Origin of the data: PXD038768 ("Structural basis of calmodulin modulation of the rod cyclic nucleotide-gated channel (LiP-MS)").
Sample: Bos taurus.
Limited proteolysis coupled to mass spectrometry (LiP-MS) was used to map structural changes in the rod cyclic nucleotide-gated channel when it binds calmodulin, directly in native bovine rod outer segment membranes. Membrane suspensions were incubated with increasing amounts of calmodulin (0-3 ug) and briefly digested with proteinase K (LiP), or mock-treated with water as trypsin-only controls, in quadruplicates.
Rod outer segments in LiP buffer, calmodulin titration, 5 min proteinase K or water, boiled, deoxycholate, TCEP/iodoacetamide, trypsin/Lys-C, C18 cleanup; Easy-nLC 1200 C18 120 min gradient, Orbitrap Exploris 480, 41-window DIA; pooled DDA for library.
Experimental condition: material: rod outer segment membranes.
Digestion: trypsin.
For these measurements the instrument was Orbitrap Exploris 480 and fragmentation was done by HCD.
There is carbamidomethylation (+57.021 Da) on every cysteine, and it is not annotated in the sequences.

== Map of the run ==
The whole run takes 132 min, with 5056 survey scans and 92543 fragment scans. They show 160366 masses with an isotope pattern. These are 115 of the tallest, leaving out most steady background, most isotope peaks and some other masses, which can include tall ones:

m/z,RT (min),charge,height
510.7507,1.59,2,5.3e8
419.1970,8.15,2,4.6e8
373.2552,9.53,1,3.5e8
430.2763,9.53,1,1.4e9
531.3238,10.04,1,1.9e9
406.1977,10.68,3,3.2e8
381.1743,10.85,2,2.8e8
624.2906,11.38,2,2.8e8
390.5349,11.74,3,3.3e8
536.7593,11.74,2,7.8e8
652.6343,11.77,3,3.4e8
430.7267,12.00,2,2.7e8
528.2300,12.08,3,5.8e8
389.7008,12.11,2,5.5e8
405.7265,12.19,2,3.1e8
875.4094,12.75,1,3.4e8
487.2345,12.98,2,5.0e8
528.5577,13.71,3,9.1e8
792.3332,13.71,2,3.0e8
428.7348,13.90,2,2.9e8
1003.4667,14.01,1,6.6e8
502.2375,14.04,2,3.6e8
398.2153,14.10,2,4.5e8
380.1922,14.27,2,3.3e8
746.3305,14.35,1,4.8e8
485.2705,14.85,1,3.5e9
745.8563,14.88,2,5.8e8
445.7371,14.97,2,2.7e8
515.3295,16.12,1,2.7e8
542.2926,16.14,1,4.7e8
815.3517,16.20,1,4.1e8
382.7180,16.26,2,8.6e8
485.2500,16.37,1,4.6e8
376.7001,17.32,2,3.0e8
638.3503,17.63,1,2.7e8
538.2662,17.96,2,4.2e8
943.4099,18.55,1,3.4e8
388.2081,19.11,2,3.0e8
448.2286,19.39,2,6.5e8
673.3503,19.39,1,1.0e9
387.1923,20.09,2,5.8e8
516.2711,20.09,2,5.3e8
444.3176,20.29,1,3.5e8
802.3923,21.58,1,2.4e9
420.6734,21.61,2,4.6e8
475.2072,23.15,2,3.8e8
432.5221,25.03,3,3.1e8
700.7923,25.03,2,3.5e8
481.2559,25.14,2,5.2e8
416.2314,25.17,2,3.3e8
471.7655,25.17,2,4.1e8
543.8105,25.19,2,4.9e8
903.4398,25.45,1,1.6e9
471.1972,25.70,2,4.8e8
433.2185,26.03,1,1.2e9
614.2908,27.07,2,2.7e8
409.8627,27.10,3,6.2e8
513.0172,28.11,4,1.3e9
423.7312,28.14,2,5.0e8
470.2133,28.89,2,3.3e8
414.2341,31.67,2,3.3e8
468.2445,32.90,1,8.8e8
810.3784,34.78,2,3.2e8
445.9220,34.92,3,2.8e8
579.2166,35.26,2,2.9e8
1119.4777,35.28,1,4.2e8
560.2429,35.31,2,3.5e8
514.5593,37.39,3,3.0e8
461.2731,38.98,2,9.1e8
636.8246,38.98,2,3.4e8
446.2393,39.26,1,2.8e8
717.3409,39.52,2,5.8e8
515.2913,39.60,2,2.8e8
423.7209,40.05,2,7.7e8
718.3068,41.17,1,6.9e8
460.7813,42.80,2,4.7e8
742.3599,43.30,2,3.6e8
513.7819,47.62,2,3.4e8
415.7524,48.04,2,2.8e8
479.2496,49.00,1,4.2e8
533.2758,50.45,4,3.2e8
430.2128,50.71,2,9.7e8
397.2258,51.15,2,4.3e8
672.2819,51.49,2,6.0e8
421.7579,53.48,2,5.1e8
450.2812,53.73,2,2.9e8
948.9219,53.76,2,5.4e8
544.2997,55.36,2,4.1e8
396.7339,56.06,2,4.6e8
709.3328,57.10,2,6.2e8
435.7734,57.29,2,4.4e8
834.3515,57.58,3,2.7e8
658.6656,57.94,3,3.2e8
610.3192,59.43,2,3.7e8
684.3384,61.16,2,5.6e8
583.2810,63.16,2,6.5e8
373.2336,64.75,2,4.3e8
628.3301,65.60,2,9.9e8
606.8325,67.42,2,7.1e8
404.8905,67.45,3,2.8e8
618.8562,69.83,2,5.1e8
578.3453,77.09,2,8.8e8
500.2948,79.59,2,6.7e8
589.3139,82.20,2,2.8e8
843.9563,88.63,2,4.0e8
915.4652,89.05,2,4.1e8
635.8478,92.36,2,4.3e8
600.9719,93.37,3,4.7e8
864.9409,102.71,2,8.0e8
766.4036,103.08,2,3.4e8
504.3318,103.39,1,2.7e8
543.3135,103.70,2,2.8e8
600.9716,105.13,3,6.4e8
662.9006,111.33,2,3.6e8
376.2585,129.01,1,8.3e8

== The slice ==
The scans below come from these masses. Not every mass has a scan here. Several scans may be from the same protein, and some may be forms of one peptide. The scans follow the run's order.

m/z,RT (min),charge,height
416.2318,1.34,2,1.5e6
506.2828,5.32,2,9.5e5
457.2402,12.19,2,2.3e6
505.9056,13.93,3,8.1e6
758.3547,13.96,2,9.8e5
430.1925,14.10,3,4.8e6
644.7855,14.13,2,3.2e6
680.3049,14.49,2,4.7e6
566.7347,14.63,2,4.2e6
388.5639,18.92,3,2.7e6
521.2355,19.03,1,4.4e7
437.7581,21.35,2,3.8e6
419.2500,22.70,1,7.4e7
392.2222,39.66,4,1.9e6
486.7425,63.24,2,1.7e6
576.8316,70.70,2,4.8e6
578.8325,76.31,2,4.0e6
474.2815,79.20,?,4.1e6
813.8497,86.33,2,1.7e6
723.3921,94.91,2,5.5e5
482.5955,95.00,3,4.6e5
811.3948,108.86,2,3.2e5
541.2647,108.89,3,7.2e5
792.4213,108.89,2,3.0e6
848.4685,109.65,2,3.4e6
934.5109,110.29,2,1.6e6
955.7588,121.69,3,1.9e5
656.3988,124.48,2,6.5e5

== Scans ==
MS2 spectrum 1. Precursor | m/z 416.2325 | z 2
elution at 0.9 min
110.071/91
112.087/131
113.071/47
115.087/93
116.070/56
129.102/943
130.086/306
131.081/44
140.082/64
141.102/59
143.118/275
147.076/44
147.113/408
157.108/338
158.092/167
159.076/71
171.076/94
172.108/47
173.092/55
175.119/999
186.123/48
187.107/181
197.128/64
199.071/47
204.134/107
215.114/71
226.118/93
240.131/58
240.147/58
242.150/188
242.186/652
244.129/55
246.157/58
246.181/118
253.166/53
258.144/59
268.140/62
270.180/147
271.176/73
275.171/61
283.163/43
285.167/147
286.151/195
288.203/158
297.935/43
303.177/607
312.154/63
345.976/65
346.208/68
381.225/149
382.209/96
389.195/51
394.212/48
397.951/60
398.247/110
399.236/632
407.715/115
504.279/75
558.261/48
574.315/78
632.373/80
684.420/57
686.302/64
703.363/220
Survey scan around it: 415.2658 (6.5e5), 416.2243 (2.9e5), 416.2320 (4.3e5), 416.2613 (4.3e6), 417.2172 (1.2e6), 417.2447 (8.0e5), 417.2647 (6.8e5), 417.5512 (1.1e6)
Interpreted peaks:
  147.113 y1 +K
  275.171 y3 +GA
  346.208 y4 +A
  574.315 y6 +EV
  703.363 y7 +E
  258.144 b2 +KE
  129.102 y1-H2O
  130.086 y1-NH3
  240.131 b2-H2O
  407.715 precursor-NH3(2+)
Possible peptides:
1) KEEVAGAK, probability 85%
2) none of these, probability 15%

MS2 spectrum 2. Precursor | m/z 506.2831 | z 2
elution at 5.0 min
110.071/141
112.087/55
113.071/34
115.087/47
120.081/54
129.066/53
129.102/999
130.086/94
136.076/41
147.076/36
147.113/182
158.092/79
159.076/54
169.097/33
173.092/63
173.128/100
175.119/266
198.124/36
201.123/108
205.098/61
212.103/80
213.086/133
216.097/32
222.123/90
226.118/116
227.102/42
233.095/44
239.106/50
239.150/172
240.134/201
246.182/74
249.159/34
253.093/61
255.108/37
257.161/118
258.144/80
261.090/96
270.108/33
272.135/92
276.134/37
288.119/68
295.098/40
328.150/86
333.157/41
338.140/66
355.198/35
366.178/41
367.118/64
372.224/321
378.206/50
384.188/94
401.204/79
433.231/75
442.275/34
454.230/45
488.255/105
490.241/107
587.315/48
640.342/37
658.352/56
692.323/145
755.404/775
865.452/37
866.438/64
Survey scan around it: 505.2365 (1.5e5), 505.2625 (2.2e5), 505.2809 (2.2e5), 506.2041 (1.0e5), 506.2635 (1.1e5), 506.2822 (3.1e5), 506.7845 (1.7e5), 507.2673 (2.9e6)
Interpreted peaks:
  147.113 y1 +K
  372.224 y3 +PQ
  587.315 y5 +SQ
  658.352 y6 +A
  755.404 y7 +P
  378.206 y7(2+)
  257.161 b2 +KQ
  640.342 b6
  865.452 b8 +PQ
  433.231 b8(2+)
  129.102 y1-H2O
  130.086 y1-NH3
  258.144 y2-NH3
  355.198 y3-NH3
  866.438 y8-NH3
  239.150 b2-H2O
  240.134 b2-NH3
  384.188 QPAS internal
Possible peptides:
1) KQPASQPQK, probability 99%

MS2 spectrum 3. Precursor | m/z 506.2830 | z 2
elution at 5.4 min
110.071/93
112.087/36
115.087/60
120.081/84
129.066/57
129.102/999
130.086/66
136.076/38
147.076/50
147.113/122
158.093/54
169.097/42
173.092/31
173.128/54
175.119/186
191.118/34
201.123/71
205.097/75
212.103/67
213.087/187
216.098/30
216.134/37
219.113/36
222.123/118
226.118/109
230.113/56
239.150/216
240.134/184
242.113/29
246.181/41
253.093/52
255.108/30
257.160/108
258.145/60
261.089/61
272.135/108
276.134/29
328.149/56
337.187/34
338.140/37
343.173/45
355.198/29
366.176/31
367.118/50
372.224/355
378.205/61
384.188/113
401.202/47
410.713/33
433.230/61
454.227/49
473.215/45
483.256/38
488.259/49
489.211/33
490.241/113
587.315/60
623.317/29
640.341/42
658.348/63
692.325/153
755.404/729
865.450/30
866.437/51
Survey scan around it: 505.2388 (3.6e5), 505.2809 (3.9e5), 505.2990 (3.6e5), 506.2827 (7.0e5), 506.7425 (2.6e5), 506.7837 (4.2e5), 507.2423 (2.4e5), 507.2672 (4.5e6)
Same precursor as scan 2 and at about the same time. Shared peaks include that scan's b8, b8(2+), y1, y3, y5, y6, y7 and y7(2+).
Interpreted peaks:
  147.113 y1 +K
  372.224 y3 +PQ
  587.315 y5 +SQ
  658.348 y6 +A
  755.404 y7 +P
  378.205 y7(2+)
  257.160 b2 +KQ
  640.341 b6
  865.450 b8 +PQ
  433.230 b8(2+)
  129.102 y1-H2O
  130.086 y1-NH3
  258.145 y2-NH3
  355.198 y3-NH3
  483.256 y4-NH3
  866.437 y8-NH3
  239.150 b2-H2O
  240.134 b2-NH3
  337.187 b3-NH3
  623.317 b6-NH3
  384.188 QPAS internal
Possible peptides:
1) KQPASQPQK, probability 99%

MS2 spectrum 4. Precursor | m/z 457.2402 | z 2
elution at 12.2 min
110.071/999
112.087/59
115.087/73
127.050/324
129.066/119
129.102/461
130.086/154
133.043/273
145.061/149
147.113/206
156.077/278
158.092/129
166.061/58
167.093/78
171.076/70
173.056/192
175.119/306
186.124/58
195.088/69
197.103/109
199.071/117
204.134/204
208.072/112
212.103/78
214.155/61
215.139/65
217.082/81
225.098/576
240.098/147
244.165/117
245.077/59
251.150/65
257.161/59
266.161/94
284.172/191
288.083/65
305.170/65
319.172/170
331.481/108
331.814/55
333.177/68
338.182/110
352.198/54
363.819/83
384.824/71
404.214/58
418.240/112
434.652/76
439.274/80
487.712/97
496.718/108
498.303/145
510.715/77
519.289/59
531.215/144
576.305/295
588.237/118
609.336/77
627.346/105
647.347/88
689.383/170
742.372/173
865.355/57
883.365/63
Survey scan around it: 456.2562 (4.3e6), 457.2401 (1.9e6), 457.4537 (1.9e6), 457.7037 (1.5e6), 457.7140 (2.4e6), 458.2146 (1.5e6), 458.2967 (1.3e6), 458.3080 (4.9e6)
Interpreted peaks:
  147.113 y1 +K
  204.134 y2 +G
  333.177 y3 +E
  404.214 y4 +A
  689.383 y7 +ITA
  225.098 b2 +SH
  338.182 b3 +I
  129.102 y1-H2O
  130.086 y1-NH3
  186.124 y2-H2O
  197.103 a2
  352.198 HIT internal
  110.071 imm H
Possible peptides:
1) SHITAAEGK, probability 99%

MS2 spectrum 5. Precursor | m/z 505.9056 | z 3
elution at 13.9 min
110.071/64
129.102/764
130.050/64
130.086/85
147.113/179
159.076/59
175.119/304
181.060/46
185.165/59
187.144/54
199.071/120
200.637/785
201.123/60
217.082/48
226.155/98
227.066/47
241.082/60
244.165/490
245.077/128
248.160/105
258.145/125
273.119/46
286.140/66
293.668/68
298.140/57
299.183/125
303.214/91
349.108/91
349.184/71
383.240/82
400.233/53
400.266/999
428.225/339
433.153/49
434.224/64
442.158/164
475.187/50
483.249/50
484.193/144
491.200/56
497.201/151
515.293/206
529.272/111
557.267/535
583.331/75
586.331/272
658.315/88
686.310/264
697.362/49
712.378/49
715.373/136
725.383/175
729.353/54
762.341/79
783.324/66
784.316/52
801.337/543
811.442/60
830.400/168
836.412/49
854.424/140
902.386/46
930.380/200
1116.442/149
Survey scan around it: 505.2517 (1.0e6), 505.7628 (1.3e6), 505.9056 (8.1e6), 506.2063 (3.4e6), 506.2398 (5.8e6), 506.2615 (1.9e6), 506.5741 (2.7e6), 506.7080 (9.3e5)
Interpreted peaks:
  175.119 y1 +R
  303.214 y2 +K
  400.266 y3 +P
  200.637 y3(2+)
  515.293 y4 +D
  586.331 y5 +A
  293.668 y5(2+)
  715.373 y6 +E
  830.400 y7 +D
  299.183 b3 +RAA
  428.225 b4 +E
  557.267 b5 +E
  686.310 b6 +E
  801.337 b7 +D
  930.380 b8 +E
  1116.442 b10 +AD
  383.240 y3-NH3
  697.362 y6-H2O
  349.184 y6-H2O(2+)
  783.324 b7-H2O
  784.316 b7-NH3
  400.233 a4
  529.272 a5
  658.315 a6
  902.386 a8
  217.082 ED-CO internal
  226.155 PK internal
  227.066 ED-H2O internal
  245.077 ED internal
Possible peptides:
1) RAAEEEDEADPKR, probability 99%

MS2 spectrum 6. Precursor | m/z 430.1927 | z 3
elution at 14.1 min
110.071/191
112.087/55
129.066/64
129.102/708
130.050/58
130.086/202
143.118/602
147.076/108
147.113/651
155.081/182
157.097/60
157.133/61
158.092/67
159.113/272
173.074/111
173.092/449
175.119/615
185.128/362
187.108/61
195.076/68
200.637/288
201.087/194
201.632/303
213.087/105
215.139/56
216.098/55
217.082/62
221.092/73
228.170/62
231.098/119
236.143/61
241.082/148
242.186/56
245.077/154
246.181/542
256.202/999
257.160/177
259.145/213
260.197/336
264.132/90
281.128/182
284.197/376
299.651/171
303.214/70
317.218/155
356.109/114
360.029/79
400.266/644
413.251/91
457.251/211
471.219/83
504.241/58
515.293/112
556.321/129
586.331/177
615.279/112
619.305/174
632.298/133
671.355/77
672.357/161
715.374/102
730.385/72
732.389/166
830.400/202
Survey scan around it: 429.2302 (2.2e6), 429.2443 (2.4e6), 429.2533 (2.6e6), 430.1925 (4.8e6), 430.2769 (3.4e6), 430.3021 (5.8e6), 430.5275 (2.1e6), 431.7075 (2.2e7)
Against scan 5, the neutral mass is about 227.14 Da lighter. Recurring here: that scan's y1, y2, y3, y3(2+), y4, y5, y6 and y7. Moved by the same mass: that scan's b4 to 201.087 (b2 here).
Interpreted peaks:
  175.119 y1 +R
  303.214 y2 +K
  400.266 y3 +P
  200.637 y3(2+)
  515.293 y4 +D
  586.331 y5 +A
  715.374 y6 +E
  830.400 y7 +D
  201.087 b2 +AE
  158.092 y1-NH3
  471.219 y8-H2O(2+)
  173.092 a2
  112.087 imm R-NH3
Possible peptides:
1) AEEEDEADPKR, probability 99%

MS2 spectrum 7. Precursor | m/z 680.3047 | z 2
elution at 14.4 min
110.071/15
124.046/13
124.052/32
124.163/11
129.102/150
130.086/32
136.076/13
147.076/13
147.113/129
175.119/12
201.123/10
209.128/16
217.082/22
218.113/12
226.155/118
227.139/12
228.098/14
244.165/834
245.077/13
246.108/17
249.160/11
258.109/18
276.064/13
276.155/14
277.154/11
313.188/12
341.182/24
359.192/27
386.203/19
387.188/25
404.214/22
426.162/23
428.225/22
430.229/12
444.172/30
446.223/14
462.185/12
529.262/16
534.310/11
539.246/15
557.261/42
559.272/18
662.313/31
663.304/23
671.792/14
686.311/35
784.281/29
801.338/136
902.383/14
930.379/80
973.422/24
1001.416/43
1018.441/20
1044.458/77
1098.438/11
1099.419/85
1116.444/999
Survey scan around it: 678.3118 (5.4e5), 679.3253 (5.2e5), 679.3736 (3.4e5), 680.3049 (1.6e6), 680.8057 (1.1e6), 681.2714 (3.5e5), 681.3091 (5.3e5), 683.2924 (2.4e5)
Relative to scan 5, the neutral mass is about 156.10 Da lighter. Shared peaks include scan 5's b4, b5, b6, b7, b8 and b10. Shifted by that mass: that scan's y2 to 147.113 (y1 here), y3 to 244.165 (y2 here), y4 to 359.192 (y3 here), y5 to 430.229 (y4 here), y6 to 559.272 (y5 here).
Interpreted peaks:
  147.113 y1 +K
  244.165 y2 +P
  359.192 y3 +D
  430.229 y4 +A
  559.272 y5 +E
  428.225 b4
  557.261 b5 +E
  686.311 b6 +E
  801.338 b7 +D
  930.379 b8 +E
  1001.416 b9 +A
  1116.444 b10 +D
  129.102 y1-H2O
  130.086 y1-NH3
  226.155 y2-H2O
  227.139 y2-NH3
  341.182 y3-H2O
  1098.438 b10-H2O
  1099.419 b10-NH3
  902.383 a8
  973.422 a9
  671.792 precursor-NH3(2+)
  217.082 ED-CO internal
  245.077 ED internal
Possible peptides:
1) RAAEEEDEADPK, probability 99%

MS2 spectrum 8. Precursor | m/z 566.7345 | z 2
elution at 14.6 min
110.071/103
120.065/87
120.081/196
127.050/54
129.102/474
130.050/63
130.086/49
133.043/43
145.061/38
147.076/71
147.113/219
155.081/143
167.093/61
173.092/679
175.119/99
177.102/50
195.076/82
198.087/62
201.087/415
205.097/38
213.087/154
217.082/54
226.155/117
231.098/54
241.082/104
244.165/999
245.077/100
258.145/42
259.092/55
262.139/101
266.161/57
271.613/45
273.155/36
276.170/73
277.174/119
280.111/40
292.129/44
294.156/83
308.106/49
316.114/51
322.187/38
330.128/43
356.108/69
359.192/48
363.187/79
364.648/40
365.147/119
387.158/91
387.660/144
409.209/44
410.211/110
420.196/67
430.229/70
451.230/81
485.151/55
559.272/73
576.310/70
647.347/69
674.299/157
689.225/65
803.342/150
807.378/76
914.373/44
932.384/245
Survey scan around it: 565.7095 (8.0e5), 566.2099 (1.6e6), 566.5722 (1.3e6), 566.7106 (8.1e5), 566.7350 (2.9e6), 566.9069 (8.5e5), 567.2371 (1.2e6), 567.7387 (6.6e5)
Relative to scan 6, this peptide measures about 156.10 Da lighter. The peaks in common include that scan's b2. Moved by the same mass: that scan's y2 to 147.113 (y1 here), y3 to 244.165 (y2 here), y4 to 359.192 (y3 here), y5 to 430.229 (y4 here), y6 to 559.272 (y5 here).
Interpreted peaks:
  147.113 y1 +K
  244.165 y2 +P
  359.192 y3 +D
  430.229 y4 +A
  559.272 y5 +E
  674.299 y6 +D
  803.342 y7 +E
  932.384 y8 +E
  201.087 b2 +AE
  330.128 b3 +E
  129.102 y1-H2O
  130.086 y1-NH3
  226.155 y2-H2O
  914.373 y8-H2O
  173.092 a2
  213.087 DP internal
  217.082 ED-CO internal
  231.098 EE-CO internal
  241.082 EE-H2O internal
  245.077 ED internal
  259.092 EE internal
  316.114 DEA internal
Possible peptides:
1) AEEEDEADPK, probability 99%

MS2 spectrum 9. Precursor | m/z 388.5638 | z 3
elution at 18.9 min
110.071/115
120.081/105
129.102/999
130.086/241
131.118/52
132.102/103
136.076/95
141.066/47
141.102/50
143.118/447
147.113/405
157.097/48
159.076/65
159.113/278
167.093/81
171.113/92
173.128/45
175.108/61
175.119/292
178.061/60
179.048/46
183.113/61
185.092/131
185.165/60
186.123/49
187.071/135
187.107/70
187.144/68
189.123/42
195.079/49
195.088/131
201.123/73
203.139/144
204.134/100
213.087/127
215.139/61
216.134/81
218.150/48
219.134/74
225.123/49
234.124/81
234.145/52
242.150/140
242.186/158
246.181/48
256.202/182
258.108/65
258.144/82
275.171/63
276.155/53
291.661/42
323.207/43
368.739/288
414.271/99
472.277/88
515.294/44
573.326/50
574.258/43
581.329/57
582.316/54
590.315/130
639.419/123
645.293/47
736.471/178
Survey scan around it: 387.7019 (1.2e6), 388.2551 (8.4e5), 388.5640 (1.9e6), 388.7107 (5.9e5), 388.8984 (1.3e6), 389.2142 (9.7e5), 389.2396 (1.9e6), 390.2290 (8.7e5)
Interpreted peaks:
  147.113 y1 +K
  218.150 y2 +A
  159.113 y3(2+) +V
  414.271 y4 +P
  639.419 y6 +PK
  736.471 y7 +P
  368.739 y7(2+)
  216.134 b2 +SK
  157.097 b3(2+) +P
  129.102 y1-H2O
  130.086 y1-NH3
  201.123 y2-NH3
  323.207 PPK internal
Possible peptides:
1) SKPDPPKPVAK, probability 99%

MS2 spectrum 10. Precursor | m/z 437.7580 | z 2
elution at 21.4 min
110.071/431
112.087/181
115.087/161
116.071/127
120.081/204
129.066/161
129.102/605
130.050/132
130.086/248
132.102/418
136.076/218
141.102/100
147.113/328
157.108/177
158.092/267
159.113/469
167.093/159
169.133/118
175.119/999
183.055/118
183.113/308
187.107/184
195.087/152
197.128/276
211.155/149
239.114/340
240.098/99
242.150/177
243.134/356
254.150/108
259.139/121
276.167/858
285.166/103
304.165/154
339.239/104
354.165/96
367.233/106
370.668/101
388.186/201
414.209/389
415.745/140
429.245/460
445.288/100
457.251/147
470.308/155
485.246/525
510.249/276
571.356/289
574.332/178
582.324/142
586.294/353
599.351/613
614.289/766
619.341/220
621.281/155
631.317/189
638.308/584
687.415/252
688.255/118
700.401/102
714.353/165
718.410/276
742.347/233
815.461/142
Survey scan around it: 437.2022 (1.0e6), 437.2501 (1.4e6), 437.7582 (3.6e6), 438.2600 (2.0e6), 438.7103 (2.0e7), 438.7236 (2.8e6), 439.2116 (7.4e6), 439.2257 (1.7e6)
Interpreted peaks:
  175.119 y1 +R
  276.167 y2 +T
  619.341 y5 +TLE
  718.410 y6 +V
  470.308 b4
  599.351 b5 +E
  700.401 b6 +T
  157.108 y1-H2O
  158.092 y1-NH3
  259.139 y2-NH3
  388.186 y3-NH3
  582.324 b5-NH3
  571.356 a5
  429.245 precursor-NH3(2+)
  112.087 imm R-NH3
Possible peptides:
1) RVTLETR, probability 98%

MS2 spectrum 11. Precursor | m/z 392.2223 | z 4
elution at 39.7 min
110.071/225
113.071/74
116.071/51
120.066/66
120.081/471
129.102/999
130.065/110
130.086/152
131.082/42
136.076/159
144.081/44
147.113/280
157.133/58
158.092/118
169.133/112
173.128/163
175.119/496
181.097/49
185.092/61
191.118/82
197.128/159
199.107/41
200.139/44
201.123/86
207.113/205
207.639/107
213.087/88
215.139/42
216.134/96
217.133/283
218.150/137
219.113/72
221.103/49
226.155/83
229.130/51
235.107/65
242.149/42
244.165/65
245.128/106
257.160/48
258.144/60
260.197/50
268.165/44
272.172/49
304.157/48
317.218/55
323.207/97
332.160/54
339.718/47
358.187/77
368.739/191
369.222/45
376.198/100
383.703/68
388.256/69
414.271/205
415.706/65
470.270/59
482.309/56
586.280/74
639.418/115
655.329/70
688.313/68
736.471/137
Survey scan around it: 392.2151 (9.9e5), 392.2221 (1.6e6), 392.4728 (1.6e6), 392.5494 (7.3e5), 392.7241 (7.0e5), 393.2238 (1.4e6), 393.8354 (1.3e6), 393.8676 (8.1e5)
Relative to scan 9, the neutral mass is about 402.19 Da heavier. Recurring here: scan 9's y1, y2, y4, y6, y7 and y7(2+).
Interpreted peaks:
  147.113 y1 +K
  218.150 y2 +A
  317.218 y3 +V
  414.271 y4 +P
  207.639 y4(2+)
  639.418 y6 +PK
  736.471 y7 +P
  368.739 y7(2+)
  245.128 b2 +PF
  332.160 b3 +S
  415.706 b8(2+)
  129.102 y1-H2O
  130.086 y1-NH3
  200.139 y2-H2O
  201.123 y2-NH3
  217.133 a2
  268.165 PVA internal
  323.207 PPK internal
  120.081 imm F
Possible peptides:
1) PFSASKPDPPKPVAK, probability 99%

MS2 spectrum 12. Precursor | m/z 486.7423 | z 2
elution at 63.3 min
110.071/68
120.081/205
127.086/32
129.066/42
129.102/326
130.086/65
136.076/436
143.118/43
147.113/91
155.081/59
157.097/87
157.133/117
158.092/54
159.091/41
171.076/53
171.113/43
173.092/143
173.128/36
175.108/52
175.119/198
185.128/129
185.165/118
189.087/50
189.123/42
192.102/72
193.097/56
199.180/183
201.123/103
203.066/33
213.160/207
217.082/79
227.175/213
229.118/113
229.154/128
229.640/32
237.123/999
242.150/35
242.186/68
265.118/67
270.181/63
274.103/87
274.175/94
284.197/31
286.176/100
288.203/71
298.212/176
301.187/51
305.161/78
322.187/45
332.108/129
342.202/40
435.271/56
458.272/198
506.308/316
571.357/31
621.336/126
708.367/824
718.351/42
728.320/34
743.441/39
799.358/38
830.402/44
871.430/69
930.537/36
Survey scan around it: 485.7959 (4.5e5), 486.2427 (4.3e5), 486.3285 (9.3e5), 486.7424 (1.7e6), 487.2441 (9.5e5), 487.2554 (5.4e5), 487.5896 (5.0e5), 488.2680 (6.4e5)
Interpreted peaks:
  175.119 y1 +R
  322.187 y2 +F
  435.271 y3 +L
  506.308 y4 +A
  621.336 y5 +D
  708.367 y6 +S
  871.430 y7 +Y
  265.118 b2 +TY
  158.092 y1-NH3
  305.161 y2-NH3
  237.123 a2
  157.133 AL-CO internal
  185.128 AL internal
  203.066 SD internal
  274.103 SDA internal
  120.081 imm F
  136.076 imm Y
Possible peptides:
1) TYSDALFR, probability 99%

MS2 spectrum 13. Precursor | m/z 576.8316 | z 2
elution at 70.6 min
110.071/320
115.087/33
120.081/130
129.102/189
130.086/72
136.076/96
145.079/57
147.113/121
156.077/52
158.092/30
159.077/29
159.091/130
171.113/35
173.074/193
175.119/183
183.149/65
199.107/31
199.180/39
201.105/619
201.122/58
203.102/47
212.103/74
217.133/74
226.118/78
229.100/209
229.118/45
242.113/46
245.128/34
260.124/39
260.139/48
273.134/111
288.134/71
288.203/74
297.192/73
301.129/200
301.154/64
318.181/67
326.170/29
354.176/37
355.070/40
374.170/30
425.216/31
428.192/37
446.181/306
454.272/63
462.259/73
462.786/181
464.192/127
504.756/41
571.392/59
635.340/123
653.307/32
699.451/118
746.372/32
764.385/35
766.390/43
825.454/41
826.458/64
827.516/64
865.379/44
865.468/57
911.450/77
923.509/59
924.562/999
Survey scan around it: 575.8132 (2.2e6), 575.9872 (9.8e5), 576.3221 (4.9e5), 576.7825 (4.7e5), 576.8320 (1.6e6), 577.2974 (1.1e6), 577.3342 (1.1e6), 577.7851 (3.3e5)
Interpreted peaks:
  175.119 y1 +R
  288.203 y2 +L
  245.128 b2 +ML
  653.307 b5 +E(+37.96)LK
  766.390 b6 +L
  865.468 b7 +V
  158.092 y1-NH3
  217.133 a2
Possible peptides:
1) MLELKLVLR, carrying a potassium ion in place of a proton (+37.956 Da) at an undetermined site, probability 40%
2) none of these, probability 60%

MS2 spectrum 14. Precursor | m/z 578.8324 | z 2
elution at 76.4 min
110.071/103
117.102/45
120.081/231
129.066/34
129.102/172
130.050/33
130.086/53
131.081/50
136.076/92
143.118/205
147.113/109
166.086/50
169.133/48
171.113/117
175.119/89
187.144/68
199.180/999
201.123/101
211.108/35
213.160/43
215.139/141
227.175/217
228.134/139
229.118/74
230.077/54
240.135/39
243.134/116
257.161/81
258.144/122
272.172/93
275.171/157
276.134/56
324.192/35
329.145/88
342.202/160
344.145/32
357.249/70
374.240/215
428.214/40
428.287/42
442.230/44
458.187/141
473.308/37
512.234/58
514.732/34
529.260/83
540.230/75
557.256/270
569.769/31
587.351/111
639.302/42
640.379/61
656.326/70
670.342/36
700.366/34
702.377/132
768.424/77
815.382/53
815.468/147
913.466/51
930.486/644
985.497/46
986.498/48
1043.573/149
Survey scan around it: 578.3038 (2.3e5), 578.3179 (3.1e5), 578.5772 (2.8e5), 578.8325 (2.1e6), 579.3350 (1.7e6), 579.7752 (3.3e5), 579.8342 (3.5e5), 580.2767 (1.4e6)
Interpreted peaks:
  147.113 y1 +K
  275.171 y2 +Q
  374.240 y3 +V
  473.308 y4 +V
  587.351 y5 +N
  702.377 y6 +D
  815.468 y7 +L
  930.486 y8 +D
  1043.573 y9 +I
  227.175 b2 +II
  342.202 b3 +D
  129.102 y1-H2O
  130.086 y1-NH3
  257.161 y2-H2O
  258.144 y2-NH3
  913.466 y8-NH3
  324.192 b3-H2O
  199.180 a2
  201.123 ID-CO internal
  228.134 VQ internal
  229.118 ID internal
  230.077 DN internal
  329.145 DNV internal
  344.145 DLD internal
  428.214 DNVV internal
  442.230 LDNV internal
  458.187 DLDN internal
Possible peptides:
1) IIDLDNVVQK, probability 99%

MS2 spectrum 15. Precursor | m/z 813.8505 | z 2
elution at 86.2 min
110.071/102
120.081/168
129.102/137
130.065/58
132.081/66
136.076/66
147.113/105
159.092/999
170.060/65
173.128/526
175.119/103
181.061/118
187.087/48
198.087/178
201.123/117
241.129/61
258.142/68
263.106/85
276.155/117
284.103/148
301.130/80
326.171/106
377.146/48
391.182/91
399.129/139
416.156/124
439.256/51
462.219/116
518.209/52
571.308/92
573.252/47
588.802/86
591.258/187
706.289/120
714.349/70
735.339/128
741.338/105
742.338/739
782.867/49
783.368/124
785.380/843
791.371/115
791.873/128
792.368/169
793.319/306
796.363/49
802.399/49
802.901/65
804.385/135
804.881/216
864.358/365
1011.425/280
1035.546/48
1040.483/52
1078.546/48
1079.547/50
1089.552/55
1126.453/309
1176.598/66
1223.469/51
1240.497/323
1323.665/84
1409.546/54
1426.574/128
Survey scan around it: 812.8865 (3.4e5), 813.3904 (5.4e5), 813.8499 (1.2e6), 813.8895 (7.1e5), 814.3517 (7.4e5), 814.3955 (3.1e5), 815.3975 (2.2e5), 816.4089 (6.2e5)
Interpreted peaks:
  147.113 y1 +K
  276.155 y2 +E
  391.182 y3 +D
  462.219 y4 +A
  591.258 y5 +E
  706.289 y6 +D
  793.319 y7 +S
  864.358 y8 +A
  1011.425 y9 +F
  1126.453 y10 +D
  1240.497 y11 +N
  1426.574 y12 +W
  201.123 b2 +SI
  129.102 y1-H2O
  258.142 y2-H2O
  573.252 y5-H2O
  1223.469 y11-NH3
  1409.546 y12-NH3
  173.128 a2
  301.130 WN internal
  377.146 NDF internal
  416.156 WND internal
  120.081 imm F
  159.092 imm W
Possible peptides:
1) SIWNDFASDEADEK, probability 99%

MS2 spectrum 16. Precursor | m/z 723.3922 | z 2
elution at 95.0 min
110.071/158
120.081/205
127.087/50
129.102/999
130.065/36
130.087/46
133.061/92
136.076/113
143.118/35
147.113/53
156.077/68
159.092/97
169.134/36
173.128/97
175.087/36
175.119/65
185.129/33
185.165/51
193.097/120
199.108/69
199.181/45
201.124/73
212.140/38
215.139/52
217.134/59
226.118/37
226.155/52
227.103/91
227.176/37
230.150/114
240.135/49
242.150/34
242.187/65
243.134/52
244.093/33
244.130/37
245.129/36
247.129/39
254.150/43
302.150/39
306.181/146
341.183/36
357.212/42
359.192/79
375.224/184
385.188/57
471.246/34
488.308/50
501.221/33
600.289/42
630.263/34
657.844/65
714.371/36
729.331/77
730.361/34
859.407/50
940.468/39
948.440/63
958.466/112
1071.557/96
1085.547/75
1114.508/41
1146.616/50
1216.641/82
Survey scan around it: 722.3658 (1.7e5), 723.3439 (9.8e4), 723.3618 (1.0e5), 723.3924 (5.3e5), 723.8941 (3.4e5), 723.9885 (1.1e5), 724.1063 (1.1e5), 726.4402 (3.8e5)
Interpreted peaks:
  147.113 y1 +K
  375.224 y3 +VE
  488.308 y4 +I
  242.187 b2 +IK
  730.361 b6
  859.407 b7 +E
  958.466 b8 +V
  1071.557 b9 +I
  129.102 y1-H2O
  130.087 y1-NH3
  357.212 y3-H2O
  657.844 y11-H2O(2+)
  940.468 b8-H2O
Possible peptides:
1) IKEETEEVIVEK, probability 99%

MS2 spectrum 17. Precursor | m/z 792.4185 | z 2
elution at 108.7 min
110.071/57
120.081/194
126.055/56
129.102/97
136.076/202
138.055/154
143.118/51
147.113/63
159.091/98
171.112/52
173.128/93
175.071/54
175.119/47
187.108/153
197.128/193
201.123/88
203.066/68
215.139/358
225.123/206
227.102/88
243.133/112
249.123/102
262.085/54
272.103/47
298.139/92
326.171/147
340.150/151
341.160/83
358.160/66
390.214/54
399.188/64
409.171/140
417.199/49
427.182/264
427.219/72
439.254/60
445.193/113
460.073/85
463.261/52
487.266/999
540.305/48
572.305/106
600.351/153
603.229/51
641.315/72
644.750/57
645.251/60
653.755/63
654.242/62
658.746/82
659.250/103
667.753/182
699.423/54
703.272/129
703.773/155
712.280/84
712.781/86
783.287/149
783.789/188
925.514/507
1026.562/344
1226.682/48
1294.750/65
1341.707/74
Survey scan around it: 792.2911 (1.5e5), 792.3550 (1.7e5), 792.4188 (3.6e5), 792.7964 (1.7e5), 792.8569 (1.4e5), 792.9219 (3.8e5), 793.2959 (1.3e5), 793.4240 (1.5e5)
Interpreted peaks:
  147.113 y1 +K
  390.214 y3 +GW
  487.266 y4 +P
  600.351 y5 +L
  699.423 y6 +V
  925.514 y8 +PE
  463.261 y8(2+)
  1026.562 y9 +T
  1226.682 y11 +SI
  1341.707 y12 +D
  243.133 b2 +EL
  358.160 b3 +D
  445.193 b4 +S
  129.102 y1-H2O
  225.123 b2-H2O
  340.150 b3-H2O
  427.182 b4-H2O
  641.315 b6-H2O
  215.139 a2
  417.199 a4
  173.128 SI-CO internal
  175.071 DS-CO internal
  201.123 SI internal
  203.066 DS internal
  227.102 PE internal
  326.171 PEV internal
  341.160 PGW internal
  427.219 TPEV internal
  439.254 PEVL internal
  159.091 imm W
Possible peptides:
1) ELDSITPEVLPGWK, probability 99%

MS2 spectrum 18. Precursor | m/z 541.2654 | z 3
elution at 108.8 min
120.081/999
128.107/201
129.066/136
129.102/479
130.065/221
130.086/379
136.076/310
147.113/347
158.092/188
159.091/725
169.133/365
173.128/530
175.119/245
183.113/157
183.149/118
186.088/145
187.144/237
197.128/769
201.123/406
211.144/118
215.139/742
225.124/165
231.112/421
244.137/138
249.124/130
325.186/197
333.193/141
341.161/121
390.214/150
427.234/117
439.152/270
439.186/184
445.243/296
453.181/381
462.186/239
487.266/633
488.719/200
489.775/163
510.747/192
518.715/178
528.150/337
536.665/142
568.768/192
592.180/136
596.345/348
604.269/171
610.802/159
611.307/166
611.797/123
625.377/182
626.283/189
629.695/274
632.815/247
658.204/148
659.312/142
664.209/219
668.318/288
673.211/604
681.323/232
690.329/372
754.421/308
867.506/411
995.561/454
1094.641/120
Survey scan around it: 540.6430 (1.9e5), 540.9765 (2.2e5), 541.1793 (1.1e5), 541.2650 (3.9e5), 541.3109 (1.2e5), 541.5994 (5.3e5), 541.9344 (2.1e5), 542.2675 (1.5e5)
Against scan 17, the neutral mass is about 37.95 Da heavier. Shared peaks include scan 17's y1, y3 and y4.
Interpreted peaks:
  147.113 y1 +K
  333.193 y2 +W
  390.214 y3 +G
  487.266 y4 +P
  244.137 y4(2+)
  632.815 y11(2+)
  690.329 y12(2+) +D
  129.102 y1-H2O
  130.086 y1-NH3
  681.323 y12-H2O(2+)
  225.124 b2-H2O
  215.139 a2
  341.161 PGW internal
  159.091 imm W
Possible peptides:
1) ELDSITPEVLPGWK + a calcium ion in place of two protons (+37.947 Da) (site open), probability 90%

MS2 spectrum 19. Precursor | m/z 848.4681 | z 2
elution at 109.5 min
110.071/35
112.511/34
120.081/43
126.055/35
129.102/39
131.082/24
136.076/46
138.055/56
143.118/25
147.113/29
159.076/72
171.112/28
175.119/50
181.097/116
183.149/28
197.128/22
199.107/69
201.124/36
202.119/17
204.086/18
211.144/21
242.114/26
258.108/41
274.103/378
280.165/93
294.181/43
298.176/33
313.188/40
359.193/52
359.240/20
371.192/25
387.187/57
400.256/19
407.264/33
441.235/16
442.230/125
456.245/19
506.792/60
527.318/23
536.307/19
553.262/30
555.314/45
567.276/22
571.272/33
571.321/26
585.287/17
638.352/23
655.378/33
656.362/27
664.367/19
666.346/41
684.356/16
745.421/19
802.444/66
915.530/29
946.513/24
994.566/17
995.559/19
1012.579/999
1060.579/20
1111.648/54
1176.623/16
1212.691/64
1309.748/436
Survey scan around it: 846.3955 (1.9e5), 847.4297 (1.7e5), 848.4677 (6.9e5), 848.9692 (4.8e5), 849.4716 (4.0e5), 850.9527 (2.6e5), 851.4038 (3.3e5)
Interpreted peaks:
  175.119 y1 +R
  359.240 y3 +AI
  745.421 y7
  802.444 y8 +G
  915.530 y9 +L
  1012.579 y10 +P
  506.792 y10(2+)
  1111.648 y11 +V
  1212.691 y12 +T
  1309.748 y13 +P
  655.378 y13(2+)
  159.076 b2 +SA
  274.103 b3 +D
  387.187 b4 +L
  585.287 b6 +PT
  684.356 b7 +V
  994.566 y10-H2O
  995.559 y10-NH3
  567.276 b6-H2O
  666.346 b7-H2O
  131.082 a2
  359.193 a4
  656.362 a7
  143.118 LG-CO internal
  171.112 LG internal
  181.097 PT-H2O internal
  183.149 LP-CO internal
  197.128 VP internal
  199.107 PT internal
  201.124 TV internal
  211.144 LP internal
  280.165 PTV-H2O internal
  298.176 PTV internal
  371.192 AVEA internal
Possible peptides:
1) SADLPTVPLGSAVEAIR, probability 99%

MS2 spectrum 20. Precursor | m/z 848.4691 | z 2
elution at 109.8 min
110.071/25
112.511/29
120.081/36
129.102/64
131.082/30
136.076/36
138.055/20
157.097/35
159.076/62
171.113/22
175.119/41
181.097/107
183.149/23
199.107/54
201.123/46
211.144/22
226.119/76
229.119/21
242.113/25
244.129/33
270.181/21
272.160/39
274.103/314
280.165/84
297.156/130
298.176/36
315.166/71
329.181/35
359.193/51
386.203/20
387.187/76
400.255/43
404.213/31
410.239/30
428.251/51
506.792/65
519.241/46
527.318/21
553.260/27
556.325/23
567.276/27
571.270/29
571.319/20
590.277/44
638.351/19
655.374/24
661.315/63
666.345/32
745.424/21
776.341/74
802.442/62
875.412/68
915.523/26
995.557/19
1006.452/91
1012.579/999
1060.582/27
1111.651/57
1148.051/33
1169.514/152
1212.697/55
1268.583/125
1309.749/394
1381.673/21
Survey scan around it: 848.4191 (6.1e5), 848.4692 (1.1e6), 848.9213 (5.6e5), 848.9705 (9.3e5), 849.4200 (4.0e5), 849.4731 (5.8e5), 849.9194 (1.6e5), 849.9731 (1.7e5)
Same precursor as scan 19 and at about the same time. Shared peaks include scan 19's y8, y9, y10, y10(2+), y11, y12, y13 and y13(2+).
Interpreted peaks:
  175.119 y1 +R
  745.424 y7
  802.442 y8 +G
  915.523 y9 +L
  1012.579 y10 +P
  506.792 y10(2+)
  1111.651 y11 +V
  556.325 y11(2+)
  1212.697 y12 +T
  1309.749 y13 +P
  655.374 y13(2+)
  159.076 b2 +SA
  274.103 b3 +D
  387.187 b4 +L
  995.557 y10-NH3
  567.276 b6-H2O
  666.345 b7-H2O
  131.082 a2
  359.193 a4
  171.113 LG internal
  181.097 PT-H2O internal
  183.149 LP-CO internal
  199.107 PT internal
  201.123 TV internal
  211.144 LP internal
  229.119 DL internal
  280.165 PTV-H2O internal
  298.176 PTV internal
  315.166 GSAV internal
  329.181 LGSA internal
Possible peptides:
1) SADLPTVPLGSAVEAIR, probability 99%

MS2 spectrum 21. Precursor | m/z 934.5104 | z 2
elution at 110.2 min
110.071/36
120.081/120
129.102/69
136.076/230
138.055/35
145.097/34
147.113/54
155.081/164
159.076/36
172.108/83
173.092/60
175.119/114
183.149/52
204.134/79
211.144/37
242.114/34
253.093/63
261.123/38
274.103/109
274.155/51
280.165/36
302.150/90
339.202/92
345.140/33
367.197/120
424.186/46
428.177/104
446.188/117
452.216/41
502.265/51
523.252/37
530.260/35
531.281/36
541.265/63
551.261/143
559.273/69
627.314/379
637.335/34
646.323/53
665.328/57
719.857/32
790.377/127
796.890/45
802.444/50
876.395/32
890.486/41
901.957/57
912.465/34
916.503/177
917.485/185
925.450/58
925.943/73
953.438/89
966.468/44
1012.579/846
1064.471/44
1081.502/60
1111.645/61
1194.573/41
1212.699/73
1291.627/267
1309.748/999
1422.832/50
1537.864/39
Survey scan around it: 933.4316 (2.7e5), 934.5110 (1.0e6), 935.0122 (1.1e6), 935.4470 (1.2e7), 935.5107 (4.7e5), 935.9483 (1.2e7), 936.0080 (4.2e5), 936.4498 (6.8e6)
Compared with scan 20, this peptide measures about 172.08 Da heavier. The peaks in common include scan 20's y1, y8, y10, y11, y12 and y13. Moved by the same mass: scan 20's b3 to 446.188 (b5 here), b4 to 559.273 (b6 here).
Interpreted peaks:
  175.119 y1 +R
  802.444 y8
  1012.579 y10 +PL
  1111.645 y11 +V
  1212.699 y12 +T
  1309.748 y13 +P
  1422.832 y14 +L
  1537.864 y15 +D
  173.092 b2 +TA
  446.188 b5 +SAD
  559.273 b6 +L
  155.081 b2-H2O
  242.114 b3-H2O
  428.177 b5-H2O
  541.265 b6-H2O
  145.097 a2
  531.281 a6
  159.076 AS internal
  183.149 LP-CO internal
  211.144 LP internal
  274.103 SAD internal
  345.140 ASAD internal
Possible peptides:
1) TASADLPTVPLGSAVEAIR, probability 99%

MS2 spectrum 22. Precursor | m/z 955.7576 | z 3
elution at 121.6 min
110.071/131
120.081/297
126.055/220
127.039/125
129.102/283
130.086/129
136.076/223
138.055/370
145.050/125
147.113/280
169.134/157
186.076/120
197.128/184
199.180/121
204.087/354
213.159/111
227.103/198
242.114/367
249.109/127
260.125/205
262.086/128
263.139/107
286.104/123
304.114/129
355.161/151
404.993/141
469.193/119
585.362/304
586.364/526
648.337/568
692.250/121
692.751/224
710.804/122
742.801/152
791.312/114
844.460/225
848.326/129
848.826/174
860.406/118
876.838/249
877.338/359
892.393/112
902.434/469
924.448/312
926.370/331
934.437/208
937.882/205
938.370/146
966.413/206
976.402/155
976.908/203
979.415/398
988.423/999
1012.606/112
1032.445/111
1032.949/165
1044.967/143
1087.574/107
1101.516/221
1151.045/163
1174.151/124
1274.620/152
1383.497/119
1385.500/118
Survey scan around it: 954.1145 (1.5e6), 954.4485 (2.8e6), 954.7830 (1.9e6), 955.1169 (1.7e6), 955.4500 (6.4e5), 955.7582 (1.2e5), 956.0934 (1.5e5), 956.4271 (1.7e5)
Interpreted peaks:
  147.113 y1 +K
  648.337 y5
  844.460 y7 +PV
  988.423 y17(2+)
  1044.967 y18(2+) +I
  1101.516 y19(2+) +L
  1151.045 y20(2+) +V
  304.114 b3 +SSE
  129.102 y1-H2O
  130.086 y1-NH3
  979.415 y17-H2O(2+)
  286.104 b3-H2O
  355.161 PEQ internal
  120.081 imm F
Possible peptides:
1) SSEM(+15.99)NVLIPTEGGDFNEFPVPEQFK, carrying a calcium ion in place of two protons (+37.947 Da) at an undetermined site, probability 40%
2) none of these, probability 60%

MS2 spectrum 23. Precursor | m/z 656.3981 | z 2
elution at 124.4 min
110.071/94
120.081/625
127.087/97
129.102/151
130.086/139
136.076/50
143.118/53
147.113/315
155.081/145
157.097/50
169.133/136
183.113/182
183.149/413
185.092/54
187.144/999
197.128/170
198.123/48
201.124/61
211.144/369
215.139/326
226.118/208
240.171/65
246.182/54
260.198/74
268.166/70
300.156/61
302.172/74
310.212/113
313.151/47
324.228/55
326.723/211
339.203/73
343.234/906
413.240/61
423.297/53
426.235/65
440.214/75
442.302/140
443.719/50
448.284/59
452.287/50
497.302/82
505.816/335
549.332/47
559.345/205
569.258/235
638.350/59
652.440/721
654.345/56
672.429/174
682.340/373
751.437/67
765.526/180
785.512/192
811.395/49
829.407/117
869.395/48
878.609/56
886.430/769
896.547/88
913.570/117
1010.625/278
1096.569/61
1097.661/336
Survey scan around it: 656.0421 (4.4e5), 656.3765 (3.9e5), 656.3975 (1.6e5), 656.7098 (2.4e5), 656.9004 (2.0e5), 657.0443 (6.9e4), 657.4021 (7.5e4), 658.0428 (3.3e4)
Interpreted peaks:
  147.113 y1 +K
  260.198 y2 +L
  559.345 y5 +GEL
  672.429 y6 +L
  785.512 y7 +L
  913.570 y8 +Q
  1010.625 y9 +P
  505.816 y9(2+)
  1097.661 y10 +S
  549.332 y10(2+)
  215.139 b2 +TI
  302.172 b3 +S
  129.102 y1-H2O
  130.086 y1-NH3
  896.547 y8-NH3
  448.284 y8-H2O(2+)
  497.302 y9-NH3(2+)
  197.128 b2-H2O
  187.144 a2
  300.156 LGE internal
  313.151 SPQ internal
  339.203 PQL internal
  413.240 LLGE internal
  426.235 ISPQ internal
  452.287 PQLL internal
  638.350 PQLLGE internal
Possible peptides:
1) TISPQLLGELLK, probability 99%

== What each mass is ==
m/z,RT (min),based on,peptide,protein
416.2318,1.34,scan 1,KEEVAGAK,IMMT
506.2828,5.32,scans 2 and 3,KQPASQPQK,IMMT
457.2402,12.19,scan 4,SHITAAEGK,IMMT
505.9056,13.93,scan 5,RAAEEEDEADPKR,PTMS
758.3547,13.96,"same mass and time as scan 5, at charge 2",RAAEEEDEADPKR,PTMS
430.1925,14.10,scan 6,AEEEDEADPKR,PTMS
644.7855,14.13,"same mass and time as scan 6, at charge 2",AEEEDEADPKR,PTMS
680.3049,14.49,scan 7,RAAEEEDEADPK,PTMS
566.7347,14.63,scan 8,AEEEDEADPK,PTMS
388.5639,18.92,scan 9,SKPDPPKPVAK,CAP1
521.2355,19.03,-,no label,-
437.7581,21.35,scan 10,RVTLETR,IMMT
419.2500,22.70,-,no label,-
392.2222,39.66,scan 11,PFSASKPDPPKPVAK,CAP1
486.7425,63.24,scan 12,TYSDALFR,CLDND1
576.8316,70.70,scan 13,MLELKLVLR with a potassium ion in place of a proton (+37.956 Da); the site is not settled (only a guess),"XIRP2, if the peptide is right"
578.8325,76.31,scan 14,IIDLDNVVQK,IMMT
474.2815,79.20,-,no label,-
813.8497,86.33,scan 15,SIWNDFASDEADEK,CLDND1
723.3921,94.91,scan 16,IKEETEEVIVEK,XIRP2
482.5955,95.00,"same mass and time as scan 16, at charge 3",IKEETEEVIVEK,XIRP2
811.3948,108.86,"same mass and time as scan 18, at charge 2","ELDSITPEVLPGWK plus a calcium ion in place of two protons (+37.947 Da), site not determined",IMMT
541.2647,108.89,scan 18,"ELDSITPEVLPGWK, carrying a calcium ion in place of two protons (+37.947 Da) at an undetermined site",IMMT
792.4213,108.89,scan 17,ELDSITPEVLPGWK,IMMT
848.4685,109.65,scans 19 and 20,SADLPTVPLGSAVEAIR,IMMT
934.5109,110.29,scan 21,TASADLPTVPLGSAVEAIR,IMMT
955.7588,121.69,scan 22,SSEM(+15.99)NVLIPTEGGDFNEFPVPEQFK with a calcium ion in place of two protons (+37.947 Da) (unlocalised) (only a guess),"CAP1, if the peptide is right"
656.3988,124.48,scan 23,TISPQLLGELLK,TALDO1

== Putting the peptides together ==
- Scans 1, 2, 3, 4, 10, 14, 17, 18, 19, 20 and 21: 8 peptides of MICOS complex subunit MIC60 (IMMT, F1MXX0). These scans cover residues 122-130, 303-319, 324-333, 361-374, 566-584 and 713-719 of its 749 residues.
- Scans 5, 6, 7 and 8: 4 peptides of Parathymosin (PTMS, P08814). These scans cover residues 81-93 of its 102 residues.
- Scans 9 and 11: 2 peptides of Adenylyl cyclase-associated protein 1 (CAP1, Q3SYV4). These scans cover residues 299-313 of its 472 residues. Scan 22 may belong here too.
- Scans 12 and 15: 2 peptides of Claudin domain-containing protein 1 (CLDND1, A0A3Q1N9J7). These scans cover residues 130-151 of its 334 residues.